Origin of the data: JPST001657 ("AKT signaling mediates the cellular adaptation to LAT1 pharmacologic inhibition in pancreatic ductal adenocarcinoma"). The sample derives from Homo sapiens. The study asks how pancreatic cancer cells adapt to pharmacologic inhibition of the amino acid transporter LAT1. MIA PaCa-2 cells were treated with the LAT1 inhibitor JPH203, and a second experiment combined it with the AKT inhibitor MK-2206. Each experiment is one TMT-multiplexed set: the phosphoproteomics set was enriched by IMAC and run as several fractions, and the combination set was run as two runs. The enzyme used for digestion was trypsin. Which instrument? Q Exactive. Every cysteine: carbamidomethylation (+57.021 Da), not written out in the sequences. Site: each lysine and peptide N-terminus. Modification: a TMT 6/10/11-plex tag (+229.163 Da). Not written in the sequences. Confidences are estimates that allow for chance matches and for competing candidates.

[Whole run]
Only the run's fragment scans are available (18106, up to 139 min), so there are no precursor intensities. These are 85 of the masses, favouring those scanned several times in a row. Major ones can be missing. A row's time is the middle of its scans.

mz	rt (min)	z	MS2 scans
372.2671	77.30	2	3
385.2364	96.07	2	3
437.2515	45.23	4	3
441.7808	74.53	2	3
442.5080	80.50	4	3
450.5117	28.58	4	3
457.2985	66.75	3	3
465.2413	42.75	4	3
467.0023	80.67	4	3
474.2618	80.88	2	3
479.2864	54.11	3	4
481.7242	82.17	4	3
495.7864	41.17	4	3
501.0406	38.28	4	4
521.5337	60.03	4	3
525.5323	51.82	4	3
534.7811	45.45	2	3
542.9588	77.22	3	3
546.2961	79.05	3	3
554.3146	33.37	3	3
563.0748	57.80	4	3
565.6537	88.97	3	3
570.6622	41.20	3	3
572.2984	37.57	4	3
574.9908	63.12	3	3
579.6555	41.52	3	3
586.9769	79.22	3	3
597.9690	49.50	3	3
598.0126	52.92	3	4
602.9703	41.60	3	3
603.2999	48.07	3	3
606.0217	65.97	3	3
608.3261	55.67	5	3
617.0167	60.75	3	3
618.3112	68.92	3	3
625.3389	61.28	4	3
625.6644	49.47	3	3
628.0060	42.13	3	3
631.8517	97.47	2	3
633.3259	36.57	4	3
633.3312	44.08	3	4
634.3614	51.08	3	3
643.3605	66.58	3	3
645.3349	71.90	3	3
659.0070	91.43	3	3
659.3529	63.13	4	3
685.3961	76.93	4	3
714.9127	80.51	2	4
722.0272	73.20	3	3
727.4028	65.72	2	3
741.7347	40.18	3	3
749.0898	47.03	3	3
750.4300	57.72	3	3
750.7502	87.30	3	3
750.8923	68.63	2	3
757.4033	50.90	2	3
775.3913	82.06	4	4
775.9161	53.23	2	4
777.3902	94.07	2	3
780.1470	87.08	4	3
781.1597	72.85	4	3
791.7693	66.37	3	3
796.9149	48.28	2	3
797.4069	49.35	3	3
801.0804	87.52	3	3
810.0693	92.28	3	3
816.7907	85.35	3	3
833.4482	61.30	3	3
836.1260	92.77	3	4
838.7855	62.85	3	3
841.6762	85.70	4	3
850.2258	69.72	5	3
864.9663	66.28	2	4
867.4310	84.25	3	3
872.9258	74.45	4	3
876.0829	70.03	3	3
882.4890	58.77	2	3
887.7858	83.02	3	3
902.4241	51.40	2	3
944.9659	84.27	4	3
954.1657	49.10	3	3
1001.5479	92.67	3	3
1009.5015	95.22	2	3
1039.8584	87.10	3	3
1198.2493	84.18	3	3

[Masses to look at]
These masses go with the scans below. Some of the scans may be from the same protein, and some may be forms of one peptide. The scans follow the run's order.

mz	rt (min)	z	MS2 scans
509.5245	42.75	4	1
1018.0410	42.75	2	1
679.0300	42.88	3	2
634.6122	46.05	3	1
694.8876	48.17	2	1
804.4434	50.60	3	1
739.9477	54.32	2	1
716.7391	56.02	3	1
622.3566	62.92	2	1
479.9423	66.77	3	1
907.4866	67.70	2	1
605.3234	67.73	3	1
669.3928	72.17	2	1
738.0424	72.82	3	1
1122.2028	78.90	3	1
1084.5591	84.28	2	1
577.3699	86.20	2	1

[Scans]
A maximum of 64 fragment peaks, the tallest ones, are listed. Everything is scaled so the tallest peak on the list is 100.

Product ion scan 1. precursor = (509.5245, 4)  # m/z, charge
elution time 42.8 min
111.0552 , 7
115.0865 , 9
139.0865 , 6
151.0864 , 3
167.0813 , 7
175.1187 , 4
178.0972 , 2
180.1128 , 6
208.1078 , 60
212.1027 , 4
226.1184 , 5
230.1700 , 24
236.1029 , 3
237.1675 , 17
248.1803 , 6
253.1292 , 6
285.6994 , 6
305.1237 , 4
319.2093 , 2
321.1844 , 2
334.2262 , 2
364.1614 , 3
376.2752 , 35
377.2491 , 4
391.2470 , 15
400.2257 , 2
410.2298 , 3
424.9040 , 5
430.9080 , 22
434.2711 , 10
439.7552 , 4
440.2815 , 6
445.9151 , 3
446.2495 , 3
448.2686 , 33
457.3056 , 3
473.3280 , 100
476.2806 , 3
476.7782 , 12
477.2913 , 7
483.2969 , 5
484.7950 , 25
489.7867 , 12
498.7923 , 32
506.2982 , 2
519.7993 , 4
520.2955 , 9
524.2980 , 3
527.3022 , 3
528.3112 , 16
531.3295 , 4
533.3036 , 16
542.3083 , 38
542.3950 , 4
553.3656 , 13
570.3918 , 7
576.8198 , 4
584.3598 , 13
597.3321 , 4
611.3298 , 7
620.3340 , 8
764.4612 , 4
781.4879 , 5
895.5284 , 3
Explained peaks: 376.28 is y1, 473.33 is y2, 237.17 is y2++, 457.31 is b2, 570.39 is b3, 285.70 is b3++, 334.23 is b4++, 781.49 is b5, 391.25 is b5++, 895.53 is b6, 448.27 is b6++, 498.79 is b7++, 584.36 is y3-NH3, 440.28 is b2-NH3, 553.37 is b3-NH3, 764.46 is b5-NH3, 439.76 is b6-NH3++, 489.79 is b7-H2O++, 533.30 is b8-H3PO4++, 576.82 is b9-H3PO4++, 620.33 is b10-H3PO4++, 542.40 is a3, 212.10 is PN internal, 226.12 is PQ internal, 230.17 is whole tag
First choice: RALPNNTS(ph)SSPQPK [35%]; else RALPNNT(ph)SSSPQPK [30%]; else RALPNNTSS(ph)SPQPK [15%]; else RALPNNTSSS(ph)PQPK [15%]
The peaks do not settle the modification site.
From: Cellular tumor antigen p53 (TP53, P04637)

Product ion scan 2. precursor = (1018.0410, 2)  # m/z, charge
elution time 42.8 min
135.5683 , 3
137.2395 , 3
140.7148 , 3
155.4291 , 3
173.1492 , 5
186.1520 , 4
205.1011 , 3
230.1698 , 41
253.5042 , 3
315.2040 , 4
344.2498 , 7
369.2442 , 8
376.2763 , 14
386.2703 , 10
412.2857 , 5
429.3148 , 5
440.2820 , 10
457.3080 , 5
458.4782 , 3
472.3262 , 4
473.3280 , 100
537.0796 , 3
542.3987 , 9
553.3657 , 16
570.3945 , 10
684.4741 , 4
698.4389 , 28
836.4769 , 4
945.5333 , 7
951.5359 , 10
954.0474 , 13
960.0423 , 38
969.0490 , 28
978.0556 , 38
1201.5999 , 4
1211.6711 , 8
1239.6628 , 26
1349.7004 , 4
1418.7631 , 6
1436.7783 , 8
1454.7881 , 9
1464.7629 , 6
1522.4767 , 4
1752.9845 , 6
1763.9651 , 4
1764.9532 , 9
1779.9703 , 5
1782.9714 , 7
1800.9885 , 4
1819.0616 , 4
Explained peaks: 376.28 is y1, 473.33 is y2, 698.44 is y4, 386.27 is b1, 457.31 is b2, 570.39 is b3, 440.28 is b2-NH3, 553.37 is b3-NH3, 1239.66 is b10-H3PO4, 1464.76 is b12-H3PO4, 429.31 is a2, 542.40 is a3, 969.05 is prec-H3PO4++, 230.17 is whole tag
First choice: RALPNNTSSS(ph)PQPK [55%]; else RALPNNT(ph)SSSPQPK [10%]; else RALPNNTS(ph)SSPQPK [10%]; else RALPNNTSS(ph)SPQPK [10%]
The peaks do not settle the modification site.
From: Cellular tumor antigen p53 (TP53, P04637)

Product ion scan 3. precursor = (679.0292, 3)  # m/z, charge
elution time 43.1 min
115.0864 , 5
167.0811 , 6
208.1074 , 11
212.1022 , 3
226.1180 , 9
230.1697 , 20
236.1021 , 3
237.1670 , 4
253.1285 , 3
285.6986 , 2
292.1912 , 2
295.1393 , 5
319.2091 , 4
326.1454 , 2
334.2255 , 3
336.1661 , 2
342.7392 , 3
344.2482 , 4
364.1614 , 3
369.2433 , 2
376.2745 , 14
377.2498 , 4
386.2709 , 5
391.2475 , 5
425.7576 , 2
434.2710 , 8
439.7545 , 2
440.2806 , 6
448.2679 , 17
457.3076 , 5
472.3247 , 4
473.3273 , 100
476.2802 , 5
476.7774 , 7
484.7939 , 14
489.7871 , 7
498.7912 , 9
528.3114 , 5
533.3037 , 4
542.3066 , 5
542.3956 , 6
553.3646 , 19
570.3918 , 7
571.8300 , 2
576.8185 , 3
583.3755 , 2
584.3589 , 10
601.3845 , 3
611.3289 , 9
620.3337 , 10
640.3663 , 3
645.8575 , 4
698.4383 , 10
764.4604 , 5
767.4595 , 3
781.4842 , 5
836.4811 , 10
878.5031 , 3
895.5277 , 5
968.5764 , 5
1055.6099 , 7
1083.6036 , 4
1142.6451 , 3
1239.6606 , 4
Explained peaks: 376.27 is y1, 473.33 is y2, 237.17 is y2++, 601.38 is y3, 698.44 is y4, 386.27 is b1, 457.31 is b2, 570.39 is b3, 285.70 is b3++, 334.23 is b4++, 781.48 is b5, 391.25 is b5++, 895.53 is b6, 448.27 is b6++, 498.79 is b7++, 1083.60 is b8, 542.31 is b8++, 583.38 is y3-H2O, 584.36 is y3-NH3, 767.46 is y5-H2O, 440.28 is b2-NH3, 553.36 is b3-NH3, 764.46 is b5-NH3, 878.50 is b6-NH3, 439.75 is b6-NH3++, 489.79 is b7-H2O++, 533.30 is b8-H2O++, 576.82 is b9-H3PO4++, 1239.66 is b10-H3PO4, 620.33 is b10-H3PO4++, 542.40 is a3, 1055.61 is a8, 212.10 is PN internal, 226.12 is PQ internal, 326.15 is PNN internal, 230.17 is whole tag
First choice: RALPNNTSS(ph)SPQPK [55%]; else RALPNNTSSS(ph)PQPK [35%]; else RALPNNTS(ph)SSPQPK [5%]
The peaks do not settle the modification site.
From: Cellular tumor antigen p53 (TP53, P04637)

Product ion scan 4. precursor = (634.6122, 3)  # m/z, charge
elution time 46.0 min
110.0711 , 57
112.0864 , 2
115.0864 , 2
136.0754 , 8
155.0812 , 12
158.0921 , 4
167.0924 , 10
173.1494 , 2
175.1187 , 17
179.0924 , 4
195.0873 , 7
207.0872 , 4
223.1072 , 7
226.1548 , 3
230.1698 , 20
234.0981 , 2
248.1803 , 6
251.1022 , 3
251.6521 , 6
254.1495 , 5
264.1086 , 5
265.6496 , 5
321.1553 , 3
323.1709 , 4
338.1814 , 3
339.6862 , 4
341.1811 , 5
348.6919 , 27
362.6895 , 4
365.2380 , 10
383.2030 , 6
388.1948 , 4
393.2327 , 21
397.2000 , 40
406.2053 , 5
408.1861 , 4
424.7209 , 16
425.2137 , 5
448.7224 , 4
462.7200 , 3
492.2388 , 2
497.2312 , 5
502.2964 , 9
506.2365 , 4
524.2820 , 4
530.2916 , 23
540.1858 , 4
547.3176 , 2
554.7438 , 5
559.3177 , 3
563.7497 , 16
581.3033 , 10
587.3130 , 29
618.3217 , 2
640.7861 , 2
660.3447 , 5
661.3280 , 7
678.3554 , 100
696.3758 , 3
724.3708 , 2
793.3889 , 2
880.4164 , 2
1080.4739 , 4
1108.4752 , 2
Explained peaks: 175.12 is y1, 338.18 is y2, 425.21 is y3, 524.28 is y4, 581.30 is y5, 678.36 is y6, 793.39 is y7, 393.23 is b1, 530.29 is b2, 265.65 is b2++, 587.31 is b3, 724.37 is b4, 362.69 is b4++, 406.21 is b5++, 158.09 is y1-NH3, 321.16 is y2-NH3, 408.19 is y3-NH3, 660.34 is y6-H2O, 661.33 is y6-NH3, 497.23 is y9-H3PO4++, 1080.47 is y10-H3PO4, 462.72 is b6-H2O++, 506.24 is b7-H3PO4++, 563.75 is b8-H3PO4++, 640.79 is b10-H3PO4++, 365.24 is a1, 502.30 is a2, 559.32 is a3, 696.38 is a4, 155.08 is PG internal, 167.09 is HG-CO internal, 195.09 is HG internal, 223.11 is SY-CO internal, 251.10 is SY internal, 254.15 is PGV internal, 341.18 is PGVS internal, 110.07 is immonium H, 112.09 is immonium R-NH3, 136.08 is immonium Y, 230.17 is whole tag
First choice: YHGHSMS(ph)DPGVSYR [70%]; else YHGHS(ph)MSDPGVSYR [30%]
The peaks do not settle the modification site.
From: Pyruvate dehydrogenase E1 component subunit alpha, somatic form, mitochondrial (PDHA1, P08559) (or a close relative)

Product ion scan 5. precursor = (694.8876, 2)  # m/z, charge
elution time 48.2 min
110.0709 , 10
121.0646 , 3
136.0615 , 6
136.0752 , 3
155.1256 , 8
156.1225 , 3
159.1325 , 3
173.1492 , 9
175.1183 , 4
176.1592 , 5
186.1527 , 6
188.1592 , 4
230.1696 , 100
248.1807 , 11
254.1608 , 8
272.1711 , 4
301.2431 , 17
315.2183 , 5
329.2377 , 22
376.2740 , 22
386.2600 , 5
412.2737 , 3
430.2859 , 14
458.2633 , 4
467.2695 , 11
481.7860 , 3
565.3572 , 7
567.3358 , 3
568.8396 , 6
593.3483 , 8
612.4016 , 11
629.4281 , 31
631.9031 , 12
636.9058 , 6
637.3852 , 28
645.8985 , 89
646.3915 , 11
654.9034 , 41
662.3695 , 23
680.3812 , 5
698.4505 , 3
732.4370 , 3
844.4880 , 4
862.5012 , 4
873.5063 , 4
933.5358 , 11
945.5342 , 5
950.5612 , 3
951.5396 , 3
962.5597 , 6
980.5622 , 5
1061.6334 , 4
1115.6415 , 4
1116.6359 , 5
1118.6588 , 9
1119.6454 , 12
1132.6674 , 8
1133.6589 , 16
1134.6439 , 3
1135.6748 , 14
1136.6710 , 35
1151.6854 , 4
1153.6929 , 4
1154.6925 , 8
Explained peaks: 376.27 is y1, 629.43 is y3, 329.24 is b1, 430.29 is b2, 593.35 is b3, 612.40 is y3-NH3, 698.45 is y4-H3PO4, 962.56 is y6-H3PO4, 481.79 is y6-H3PO4++, 412.27 is b2-H2O, 662.37 is b4-H3PO4, 458.26 is b6-H3PO4++, 301.24 is a1, 565.36 is a3, 645.90 is prec-H3PO4++, 136.08 is immonium Y, 230.17 is whole tag
First choice: VTYS(ph)PRK [99%]
From: Isoform 4 of Ubiquitin carboxyl-terminal hydrolase 47 (USP47, Q96K76-4) (or a close relative)

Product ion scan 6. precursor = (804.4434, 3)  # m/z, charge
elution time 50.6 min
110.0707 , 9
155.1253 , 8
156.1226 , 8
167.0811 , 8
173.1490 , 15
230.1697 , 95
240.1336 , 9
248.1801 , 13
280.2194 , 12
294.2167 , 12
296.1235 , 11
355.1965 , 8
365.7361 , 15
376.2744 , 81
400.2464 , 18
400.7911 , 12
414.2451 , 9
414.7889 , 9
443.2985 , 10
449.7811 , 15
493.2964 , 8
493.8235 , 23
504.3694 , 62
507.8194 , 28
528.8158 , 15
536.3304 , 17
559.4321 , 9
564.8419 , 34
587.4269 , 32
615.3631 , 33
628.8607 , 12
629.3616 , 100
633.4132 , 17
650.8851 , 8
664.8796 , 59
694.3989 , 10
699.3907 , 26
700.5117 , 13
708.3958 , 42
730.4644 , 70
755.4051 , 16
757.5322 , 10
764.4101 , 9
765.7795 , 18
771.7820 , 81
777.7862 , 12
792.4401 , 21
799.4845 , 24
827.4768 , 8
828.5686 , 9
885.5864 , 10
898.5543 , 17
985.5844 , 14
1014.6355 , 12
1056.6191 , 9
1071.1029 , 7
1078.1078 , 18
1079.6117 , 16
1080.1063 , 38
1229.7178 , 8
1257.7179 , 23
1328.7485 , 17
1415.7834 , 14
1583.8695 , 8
Explained peaks: 376.27 is y1, 587.43 is b1, 294.22 is b1++, 700.51 is b2, 828.57 is b3, 414.79 is b3++, 885.59 is b4, 443.30 is b4++, 559.43 is a1, 230.17 is whole tag
First choice: KLQGNM(ox)LLNSSMEDK [55%]; else KLQGNMLLNSSM(ox)EDK [35%]
The peaks do not settle the modification site.
From: Ermin (ERMN, Q8TAM6)

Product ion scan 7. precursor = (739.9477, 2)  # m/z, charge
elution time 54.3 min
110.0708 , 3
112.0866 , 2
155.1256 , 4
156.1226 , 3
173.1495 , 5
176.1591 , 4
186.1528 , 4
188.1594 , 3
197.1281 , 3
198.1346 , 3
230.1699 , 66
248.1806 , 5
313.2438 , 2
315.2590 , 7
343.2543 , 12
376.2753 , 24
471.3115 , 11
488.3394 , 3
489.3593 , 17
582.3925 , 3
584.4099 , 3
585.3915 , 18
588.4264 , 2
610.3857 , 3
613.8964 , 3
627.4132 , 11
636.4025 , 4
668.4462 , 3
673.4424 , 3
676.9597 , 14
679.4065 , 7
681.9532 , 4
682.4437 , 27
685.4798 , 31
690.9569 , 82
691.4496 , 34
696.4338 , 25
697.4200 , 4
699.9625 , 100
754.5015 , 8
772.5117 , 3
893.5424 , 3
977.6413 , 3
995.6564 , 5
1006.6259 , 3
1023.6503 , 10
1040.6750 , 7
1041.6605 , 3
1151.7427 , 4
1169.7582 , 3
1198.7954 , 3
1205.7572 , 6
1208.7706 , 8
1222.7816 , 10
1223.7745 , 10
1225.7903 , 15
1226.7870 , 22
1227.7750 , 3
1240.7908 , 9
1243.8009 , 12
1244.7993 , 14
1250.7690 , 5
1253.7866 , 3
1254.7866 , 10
Explained peaks: 376.28 is y1, 489.36 is y2, 588.43 is y3, 685.48 is y4, 343.25 is b1, 471.31 is b2, 627.41 is b3, 754.50 is y5-H3PO4, 610.39 is b3-NH3, 696.43 is b4-H3PO4, 315.26 is a1, 690.96 is prec-H3PO4++, 112.09 is immonium R-NH3, 230.17 is whole tag
First choice: LQRS(ph)PVLK [99%]
From: Capping protein, Arp2/3 and myosin-I linker protein 2 (CARMIL2, Q6F5E8)

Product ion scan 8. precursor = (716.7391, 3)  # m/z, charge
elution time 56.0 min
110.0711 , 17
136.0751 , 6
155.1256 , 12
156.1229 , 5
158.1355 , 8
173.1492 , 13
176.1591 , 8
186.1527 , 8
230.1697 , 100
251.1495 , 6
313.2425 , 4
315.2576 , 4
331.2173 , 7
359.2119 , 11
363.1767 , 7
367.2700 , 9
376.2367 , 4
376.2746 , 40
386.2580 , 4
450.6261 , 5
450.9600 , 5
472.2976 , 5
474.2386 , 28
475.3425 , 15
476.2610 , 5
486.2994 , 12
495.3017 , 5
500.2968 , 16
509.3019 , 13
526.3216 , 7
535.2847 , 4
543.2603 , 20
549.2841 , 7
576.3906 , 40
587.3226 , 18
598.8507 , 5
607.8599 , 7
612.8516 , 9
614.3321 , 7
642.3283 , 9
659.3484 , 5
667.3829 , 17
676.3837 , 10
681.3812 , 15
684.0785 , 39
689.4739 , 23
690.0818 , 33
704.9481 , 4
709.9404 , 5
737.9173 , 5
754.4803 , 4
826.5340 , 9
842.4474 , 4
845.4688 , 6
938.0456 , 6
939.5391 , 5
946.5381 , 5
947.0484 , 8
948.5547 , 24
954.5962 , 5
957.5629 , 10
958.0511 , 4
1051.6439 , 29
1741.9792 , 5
Explained peaks: 376.27 is y1, 475.34 is y2, 576.39 is y3, 689.47 is y4, 826.53 is y5, 954.60 is y7, 1051.64 is y8, 526.32 is y8++, 704.95 is y9++, 754.48 is y10++, 359.21 is b1, 474.24 is b2, 549.28 is b5++, 543.26 is b3-H3PO4, 642.33 is b4-H3PO4, 500.30 is b5-H3PO4++, 612.85 is b8-H3PO4++, 681.38 is b9-H3PO4++, 737.92 is b10-H3PO4++, 331.22 is a1, 684.08 is prec-H3PO4+++, 251.15 is HL internal, 363.18 is PGAH internal, 476.26 is PGAHL internal, 110.07 is immonium H, 230.17 is whole tag
First choice: EDS(ph)VKPGAHLTVK [99%]
From: Heterogeneous nuclear ribonucleoprotein A3 (HNRNPA3, P51991)

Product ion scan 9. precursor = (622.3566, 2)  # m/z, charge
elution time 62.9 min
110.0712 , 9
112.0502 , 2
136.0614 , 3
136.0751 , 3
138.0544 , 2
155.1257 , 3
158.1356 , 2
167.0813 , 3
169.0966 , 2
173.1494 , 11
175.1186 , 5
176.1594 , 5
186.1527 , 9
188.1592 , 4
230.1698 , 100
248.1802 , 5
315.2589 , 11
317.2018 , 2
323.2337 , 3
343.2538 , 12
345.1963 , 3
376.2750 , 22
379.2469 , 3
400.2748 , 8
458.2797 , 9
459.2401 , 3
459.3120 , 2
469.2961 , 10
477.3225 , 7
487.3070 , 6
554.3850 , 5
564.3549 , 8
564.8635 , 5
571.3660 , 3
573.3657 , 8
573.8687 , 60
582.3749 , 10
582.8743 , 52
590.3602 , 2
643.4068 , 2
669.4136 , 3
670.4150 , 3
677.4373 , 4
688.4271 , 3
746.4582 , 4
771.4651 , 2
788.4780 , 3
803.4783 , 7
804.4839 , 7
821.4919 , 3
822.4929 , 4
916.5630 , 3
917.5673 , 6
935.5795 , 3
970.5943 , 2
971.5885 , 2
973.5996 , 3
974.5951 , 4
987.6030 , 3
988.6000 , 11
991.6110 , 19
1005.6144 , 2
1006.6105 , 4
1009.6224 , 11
Explained peaks: 376.28 is y1, 477.32 is y2, 564.35 is y3, 677.44 is y4, 343.25 is b1, 400.27 is b2, 459.31 is y2-H2O, 746.46 is y5-H3PO4, 803.48 is y6-H3PO4, 469.30 is b3-H3PO4, 582.37 is b4-H3PO4, 669.41 is b5-H3PO4, 315.26 is a1, 573.37 is prec-H3PO4++, 230.17 is whole tag
First choice: LGS(ph)LSTK [95%]
From: Perilipin-2 (PLIN2, Q99541)

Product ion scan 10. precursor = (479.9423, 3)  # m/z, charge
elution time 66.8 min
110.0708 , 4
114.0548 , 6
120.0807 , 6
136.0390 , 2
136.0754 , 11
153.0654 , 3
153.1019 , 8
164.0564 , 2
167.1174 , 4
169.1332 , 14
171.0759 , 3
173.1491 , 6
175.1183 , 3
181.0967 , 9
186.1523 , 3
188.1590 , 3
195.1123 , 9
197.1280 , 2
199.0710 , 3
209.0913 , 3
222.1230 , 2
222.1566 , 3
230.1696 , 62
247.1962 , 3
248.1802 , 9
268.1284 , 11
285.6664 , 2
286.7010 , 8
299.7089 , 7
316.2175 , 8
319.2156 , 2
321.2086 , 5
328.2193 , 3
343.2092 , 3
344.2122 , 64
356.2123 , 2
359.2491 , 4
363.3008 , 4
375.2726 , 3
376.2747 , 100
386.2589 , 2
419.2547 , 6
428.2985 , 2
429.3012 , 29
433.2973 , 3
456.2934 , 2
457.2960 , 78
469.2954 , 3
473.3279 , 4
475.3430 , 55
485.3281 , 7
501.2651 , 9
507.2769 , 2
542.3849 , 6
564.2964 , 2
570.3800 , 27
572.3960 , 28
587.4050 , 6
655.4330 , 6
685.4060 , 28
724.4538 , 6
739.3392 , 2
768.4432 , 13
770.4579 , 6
Explained peaks: 376.27 is y1, 475.34 is y2, 572.40 is y3, 286.70 is y3++, 344.21 is b1, 457.30 is b2, 570.38 is b3, 685.41 is b4, 359.25 is y1-NH3, 655.43 is y4-H3PO4, 328.22 is y4-H3PO4++, 770.46 is y5-H3PO4, 768.44 is b5-H3PO4, 316.22 is a1, 429.30 is a2, 542.38 is a3, 169.13 is PV-CO internal, 197.13 is PV internal, 230.17 is whole tag
First choice: NLLDT(ph)PVK [99%]
From: Methylcytosine dioxygenase TET2 (TET2, Q6N021)

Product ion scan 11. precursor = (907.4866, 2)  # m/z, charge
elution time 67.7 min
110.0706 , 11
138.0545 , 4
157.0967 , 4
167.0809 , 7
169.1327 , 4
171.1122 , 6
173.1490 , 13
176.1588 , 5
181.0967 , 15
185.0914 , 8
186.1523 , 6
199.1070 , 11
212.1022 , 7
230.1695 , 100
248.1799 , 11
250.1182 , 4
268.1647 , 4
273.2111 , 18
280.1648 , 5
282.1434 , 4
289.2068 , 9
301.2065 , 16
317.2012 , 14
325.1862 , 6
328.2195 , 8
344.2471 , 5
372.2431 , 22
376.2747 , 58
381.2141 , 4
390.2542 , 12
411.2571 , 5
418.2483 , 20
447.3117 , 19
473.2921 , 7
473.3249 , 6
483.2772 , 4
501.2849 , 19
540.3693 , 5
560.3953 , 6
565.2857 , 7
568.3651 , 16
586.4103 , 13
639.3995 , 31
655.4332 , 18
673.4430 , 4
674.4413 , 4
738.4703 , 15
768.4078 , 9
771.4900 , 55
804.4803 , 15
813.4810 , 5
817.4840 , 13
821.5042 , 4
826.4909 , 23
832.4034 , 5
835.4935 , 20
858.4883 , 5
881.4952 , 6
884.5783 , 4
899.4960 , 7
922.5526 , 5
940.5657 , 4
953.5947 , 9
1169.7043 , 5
Explained peaks: 376.27 is y1, 447.31 is y2, 560.40 is y3, 674.44 is y4, 771.49 is y5, 884.58 is y6, 317.20 is b1, 418.25 is b2, 565.29 is b3, 953.59 is y7-H3PO4, 501.28 is b3-CH4SO, 832.40 is b6-H3PO4, 289.21 is a1, 390.25 is a2, 858.49 is prec-H3PO4++, 325.19 is LPN internal, 230.17 is whole tag
First choice: STM(ox)PTS(ph)LPNLAK [75%]; else STM(ox)PT(ph)SLPNLAK [15%]
The peaks do not settle the modification site.
From: Neurogenic locus notch homolog protein 2 (NOTCH2, Q04721)

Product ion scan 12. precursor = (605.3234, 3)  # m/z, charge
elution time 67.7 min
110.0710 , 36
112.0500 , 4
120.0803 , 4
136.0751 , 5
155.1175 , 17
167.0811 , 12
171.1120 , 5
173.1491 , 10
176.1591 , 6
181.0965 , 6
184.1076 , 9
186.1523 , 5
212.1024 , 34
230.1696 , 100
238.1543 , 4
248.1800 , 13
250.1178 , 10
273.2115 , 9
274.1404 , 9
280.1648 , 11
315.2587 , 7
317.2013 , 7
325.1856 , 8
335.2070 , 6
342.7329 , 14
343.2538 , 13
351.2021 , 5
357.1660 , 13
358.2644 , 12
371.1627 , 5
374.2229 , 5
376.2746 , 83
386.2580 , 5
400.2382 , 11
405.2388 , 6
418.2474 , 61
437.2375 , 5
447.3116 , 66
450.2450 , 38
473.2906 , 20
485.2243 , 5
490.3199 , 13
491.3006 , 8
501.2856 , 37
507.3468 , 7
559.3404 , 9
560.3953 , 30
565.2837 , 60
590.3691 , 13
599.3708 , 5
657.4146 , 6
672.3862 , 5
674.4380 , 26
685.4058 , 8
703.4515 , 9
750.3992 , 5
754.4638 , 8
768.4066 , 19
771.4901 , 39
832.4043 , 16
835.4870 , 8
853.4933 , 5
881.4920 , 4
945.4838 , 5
Explained peaks: 376.27 is y1, 447.31 is y2, 560.40 is y3, 674.44 is y4, 771.49 is y5, 317.20 is b1, 418.25 is b2, 565.28 is b3, 358.26 is y1-H2O, 657.41 is y4-NH3, 754.46 is y5-NH3, 400.24 is b2-H2O, 501.29 is b3-CH4SO, 832.40 is b6-H3PO4, 945.48 is b7-H3PO4, 325.19 is LPN internal, 230.17 is whole tag
First choice: STM(ox)PTS(ph)LPNLAK [50%]; else STM(ox)PT(ph)SLPNLAK [45%]
The peaks do not settle the modification site.
From: Neurogenic locus notch homolog protein 2 (NOTCH2, Q04721)

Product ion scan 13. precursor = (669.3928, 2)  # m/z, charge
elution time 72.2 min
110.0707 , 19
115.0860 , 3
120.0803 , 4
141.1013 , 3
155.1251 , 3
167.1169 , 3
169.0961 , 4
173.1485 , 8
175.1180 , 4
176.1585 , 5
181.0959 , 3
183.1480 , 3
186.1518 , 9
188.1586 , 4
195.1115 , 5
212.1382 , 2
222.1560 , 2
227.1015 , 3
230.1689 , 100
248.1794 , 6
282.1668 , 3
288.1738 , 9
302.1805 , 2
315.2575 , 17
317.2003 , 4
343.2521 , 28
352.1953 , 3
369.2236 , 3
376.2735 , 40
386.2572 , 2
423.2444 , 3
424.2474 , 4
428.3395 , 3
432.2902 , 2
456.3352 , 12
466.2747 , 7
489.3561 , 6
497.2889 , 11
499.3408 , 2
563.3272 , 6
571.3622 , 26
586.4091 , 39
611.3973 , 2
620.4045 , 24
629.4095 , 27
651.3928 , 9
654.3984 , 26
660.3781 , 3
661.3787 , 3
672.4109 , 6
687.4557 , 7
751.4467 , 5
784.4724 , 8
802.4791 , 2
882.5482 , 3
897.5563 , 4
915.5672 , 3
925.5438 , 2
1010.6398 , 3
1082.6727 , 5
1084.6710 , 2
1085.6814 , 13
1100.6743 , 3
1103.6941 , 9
Explained peaks: 376.27 is y1, 489.36 is y2, 586.41 is y3, 343.25 is b1, 456.34 is b2, 571.36 is b3, 784.47 is y5-H3PO4, 897.56 is y6-H3PO4, 654.40 is b4-H3PO4, 751.45 is b5-H3PO4, 315.26 is a1, 428.34 is a2, 620.40 is prec-H3PO4++, 230.17 is whole tag
First choice: LLDT(ph)PIK [99%]
From: Methylcytosine dioxygenase TET2 (TET2, Q6N021)

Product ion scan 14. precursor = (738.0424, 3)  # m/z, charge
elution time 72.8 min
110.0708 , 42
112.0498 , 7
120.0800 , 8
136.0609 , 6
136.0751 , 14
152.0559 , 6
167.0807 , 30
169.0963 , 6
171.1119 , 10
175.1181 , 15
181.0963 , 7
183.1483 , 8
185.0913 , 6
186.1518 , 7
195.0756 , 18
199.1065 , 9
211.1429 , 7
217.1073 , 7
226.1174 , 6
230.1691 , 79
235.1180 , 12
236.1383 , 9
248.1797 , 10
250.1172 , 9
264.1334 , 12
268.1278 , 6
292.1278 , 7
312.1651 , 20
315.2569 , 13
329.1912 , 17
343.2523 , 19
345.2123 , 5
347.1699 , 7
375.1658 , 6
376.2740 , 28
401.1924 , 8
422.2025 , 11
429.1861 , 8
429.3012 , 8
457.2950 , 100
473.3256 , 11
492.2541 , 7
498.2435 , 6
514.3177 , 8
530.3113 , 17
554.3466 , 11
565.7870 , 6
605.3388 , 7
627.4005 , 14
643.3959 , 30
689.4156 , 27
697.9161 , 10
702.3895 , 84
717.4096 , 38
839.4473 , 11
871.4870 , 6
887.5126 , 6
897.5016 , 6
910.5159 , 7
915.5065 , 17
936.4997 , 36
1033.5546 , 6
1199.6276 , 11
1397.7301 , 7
Explained peaks: 175.12 is y1, 329.19 is y3, 492.25 is y4, 605.34 is y5, 702.39 is y6, 839.45 is y7, 936.50 is y8, 1033.55 is y9, 343.25 is b1, 457.30 is b2, 554.35 is b3, 717.41 is b4, 915.51 is b6, 312.17 is y3-NH3, 1199.63 is y11-H3PO4, 1397.73 is y13-H3PO4, 897.50 is b6-H2O, 315.26 is a1, 429.30 is a2, 689.42 is a4, 887.51 is a6, 171.11 is PT-CO internal, 181.10 is PT-H2O internal, 183.15 is PL-CO internal, 199.11 is PT internal, 211.14 is PL internal, 235.12 is PH internal, 375.17 is NPY internal, 110.07 is immonium H, 136.08 is immonium Y, 230.17 is whole tag
First choice: LNPYPTPS(ph)PPHPLYPGR [95%]
From: Tight junction-associated protein 1 (TJAP1, Q5JTD0)

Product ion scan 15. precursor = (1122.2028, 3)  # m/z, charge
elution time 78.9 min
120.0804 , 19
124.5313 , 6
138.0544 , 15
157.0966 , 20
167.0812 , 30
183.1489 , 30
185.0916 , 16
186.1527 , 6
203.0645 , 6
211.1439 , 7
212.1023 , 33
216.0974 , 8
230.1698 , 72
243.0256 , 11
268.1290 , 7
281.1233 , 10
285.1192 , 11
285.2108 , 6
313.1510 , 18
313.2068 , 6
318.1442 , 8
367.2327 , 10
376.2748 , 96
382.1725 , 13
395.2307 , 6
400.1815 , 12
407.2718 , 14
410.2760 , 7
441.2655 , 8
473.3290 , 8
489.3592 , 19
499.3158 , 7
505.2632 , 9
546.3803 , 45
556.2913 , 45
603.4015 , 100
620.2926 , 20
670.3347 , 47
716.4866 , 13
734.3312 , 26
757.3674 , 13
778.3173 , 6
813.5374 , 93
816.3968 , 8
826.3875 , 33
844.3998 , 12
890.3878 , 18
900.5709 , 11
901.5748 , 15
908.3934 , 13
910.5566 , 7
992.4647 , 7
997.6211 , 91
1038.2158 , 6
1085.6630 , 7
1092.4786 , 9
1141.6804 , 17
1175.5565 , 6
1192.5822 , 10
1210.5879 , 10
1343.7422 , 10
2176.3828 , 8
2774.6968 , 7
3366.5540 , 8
Explained peaks: none made
First choice: unknown

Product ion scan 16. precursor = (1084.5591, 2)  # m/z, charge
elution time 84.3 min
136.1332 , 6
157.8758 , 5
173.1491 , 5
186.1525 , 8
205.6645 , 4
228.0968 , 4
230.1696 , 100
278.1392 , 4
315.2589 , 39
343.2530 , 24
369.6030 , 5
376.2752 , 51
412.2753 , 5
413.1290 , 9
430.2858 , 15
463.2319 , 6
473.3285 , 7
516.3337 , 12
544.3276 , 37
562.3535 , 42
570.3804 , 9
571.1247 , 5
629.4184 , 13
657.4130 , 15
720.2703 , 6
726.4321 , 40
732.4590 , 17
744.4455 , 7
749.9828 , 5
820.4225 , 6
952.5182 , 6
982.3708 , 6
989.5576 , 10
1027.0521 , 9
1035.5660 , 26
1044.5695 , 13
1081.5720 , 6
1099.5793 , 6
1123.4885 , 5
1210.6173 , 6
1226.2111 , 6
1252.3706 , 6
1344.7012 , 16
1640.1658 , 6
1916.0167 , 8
Explained peaks: 376.28 is y1, 562.35 is y2, 732.46 is y4, 989.56 is y6, 1344.70 is y9, 343.25 is b1, 430.29 is b2, 544.33 is b3, 657.41 is b4, 412.28 is b2-H2O, 726.43 is b5-H3PO4, 1081.57 is b8-H3PO4, 1210.62 is b9-H3PO4, 315.26 is a1, 516.33 is a3, 629.42 is a4, 1035.57 is prec-H3PO4++, 230.17 is whole tag
First choice: ISNLS(ph)PEEEQGLWK [99%]
From: Protein FAM76B (FAM76B, Q5HYJ3)

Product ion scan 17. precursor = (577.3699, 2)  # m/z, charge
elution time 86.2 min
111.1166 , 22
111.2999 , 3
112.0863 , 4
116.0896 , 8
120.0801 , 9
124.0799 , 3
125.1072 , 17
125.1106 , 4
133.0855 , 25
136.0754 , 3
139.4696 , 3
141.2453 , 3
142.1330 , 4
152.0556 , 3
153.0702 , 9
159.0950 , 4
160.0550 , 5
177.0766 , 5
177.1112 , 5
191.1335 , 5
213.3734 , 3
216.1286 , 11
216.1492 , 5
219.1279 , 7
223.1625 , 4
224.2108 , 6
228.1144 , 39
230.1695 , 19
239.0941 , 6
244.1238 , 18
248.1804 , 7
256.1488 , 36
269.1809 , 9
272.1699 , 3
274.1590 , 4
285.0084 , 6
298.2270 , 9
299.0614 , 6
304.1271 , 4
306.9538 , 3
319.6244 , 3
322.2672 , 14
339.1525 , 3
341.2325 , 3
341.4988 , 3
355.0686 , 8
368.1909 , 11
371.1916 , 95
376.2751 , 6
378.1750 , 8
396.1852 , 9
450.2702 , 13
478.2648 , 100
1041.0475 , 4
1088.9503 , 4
Explained peaks: none made
First choice: not identified

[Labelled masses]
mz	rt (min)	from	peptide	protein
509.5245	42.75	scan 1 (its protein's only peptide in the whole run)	RALPNNTS(ph)SSPQPK (site uncertain)	TP53 (rests on one peptide)
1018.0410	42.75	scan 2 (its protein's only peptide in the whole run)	RALPNNTSSS(ph)PQPK (site uncertain)	TP53 (rests on one peptide)
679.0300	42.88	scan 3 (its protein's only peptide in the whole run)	RALPNNTSS(ph)SPQPK (site uncertain)	TP53 (rests on one peptide)
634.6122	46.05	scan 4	YHGHSMS(ph)DPGVSYR (site uncertain)	PDHA1 (or a close relative)
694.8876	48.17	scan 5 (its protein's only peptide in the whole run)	VTYS(ph)PRK	USP47 (or a close relative) (rests on one peptide)
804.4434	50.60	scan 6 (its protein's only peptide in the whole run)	KLQGNM(ox)LLNSSMEDK (site uncertain)	ERMN (rests on one peptide)
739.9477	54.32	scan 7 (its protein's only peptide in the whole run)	LQRS(ph)PVLK	CARMIL2 (rests on one peptide)
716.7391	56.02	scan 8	EDS(ph)VKPGAHLTVK	HNRNPA3
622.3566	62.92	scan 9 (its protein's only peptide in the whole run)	LGS(ph)LSTK	PLIN2 (rests on one peptide)
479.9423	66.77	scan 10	NLLDT(ph)PVK	TET2
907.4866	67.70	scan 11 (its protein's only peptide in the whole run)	STM(ox)PTS(ph)LPNLAK (site uncertain)	NOTCH2 (rests on one peptide)
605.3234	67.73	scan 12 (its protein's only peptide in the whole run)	STM(ox)PTS(ph)LPNLAK (site uncertain)	NOTCH2 (rests on one peptide)
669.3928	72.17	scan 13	LLDT(ph)PIK	TET2
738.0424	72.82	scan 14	LNPYPTPS(ph)PPHPLYPGR	TJAP1
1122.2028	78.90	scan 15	unknown	-
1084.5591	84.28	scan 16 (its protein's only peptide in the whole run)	ISNLS(ph)PEEEQGLWK	FAM76B (rests on one peptide)
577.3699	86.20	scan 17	unknown	-

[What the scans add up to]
- Scans 10 and 13: 2 peptides of Methylcytosine dioxygenase TET2 (TET2, Q6N021). These scans cover residues 1111-1125 of its 2002 residues.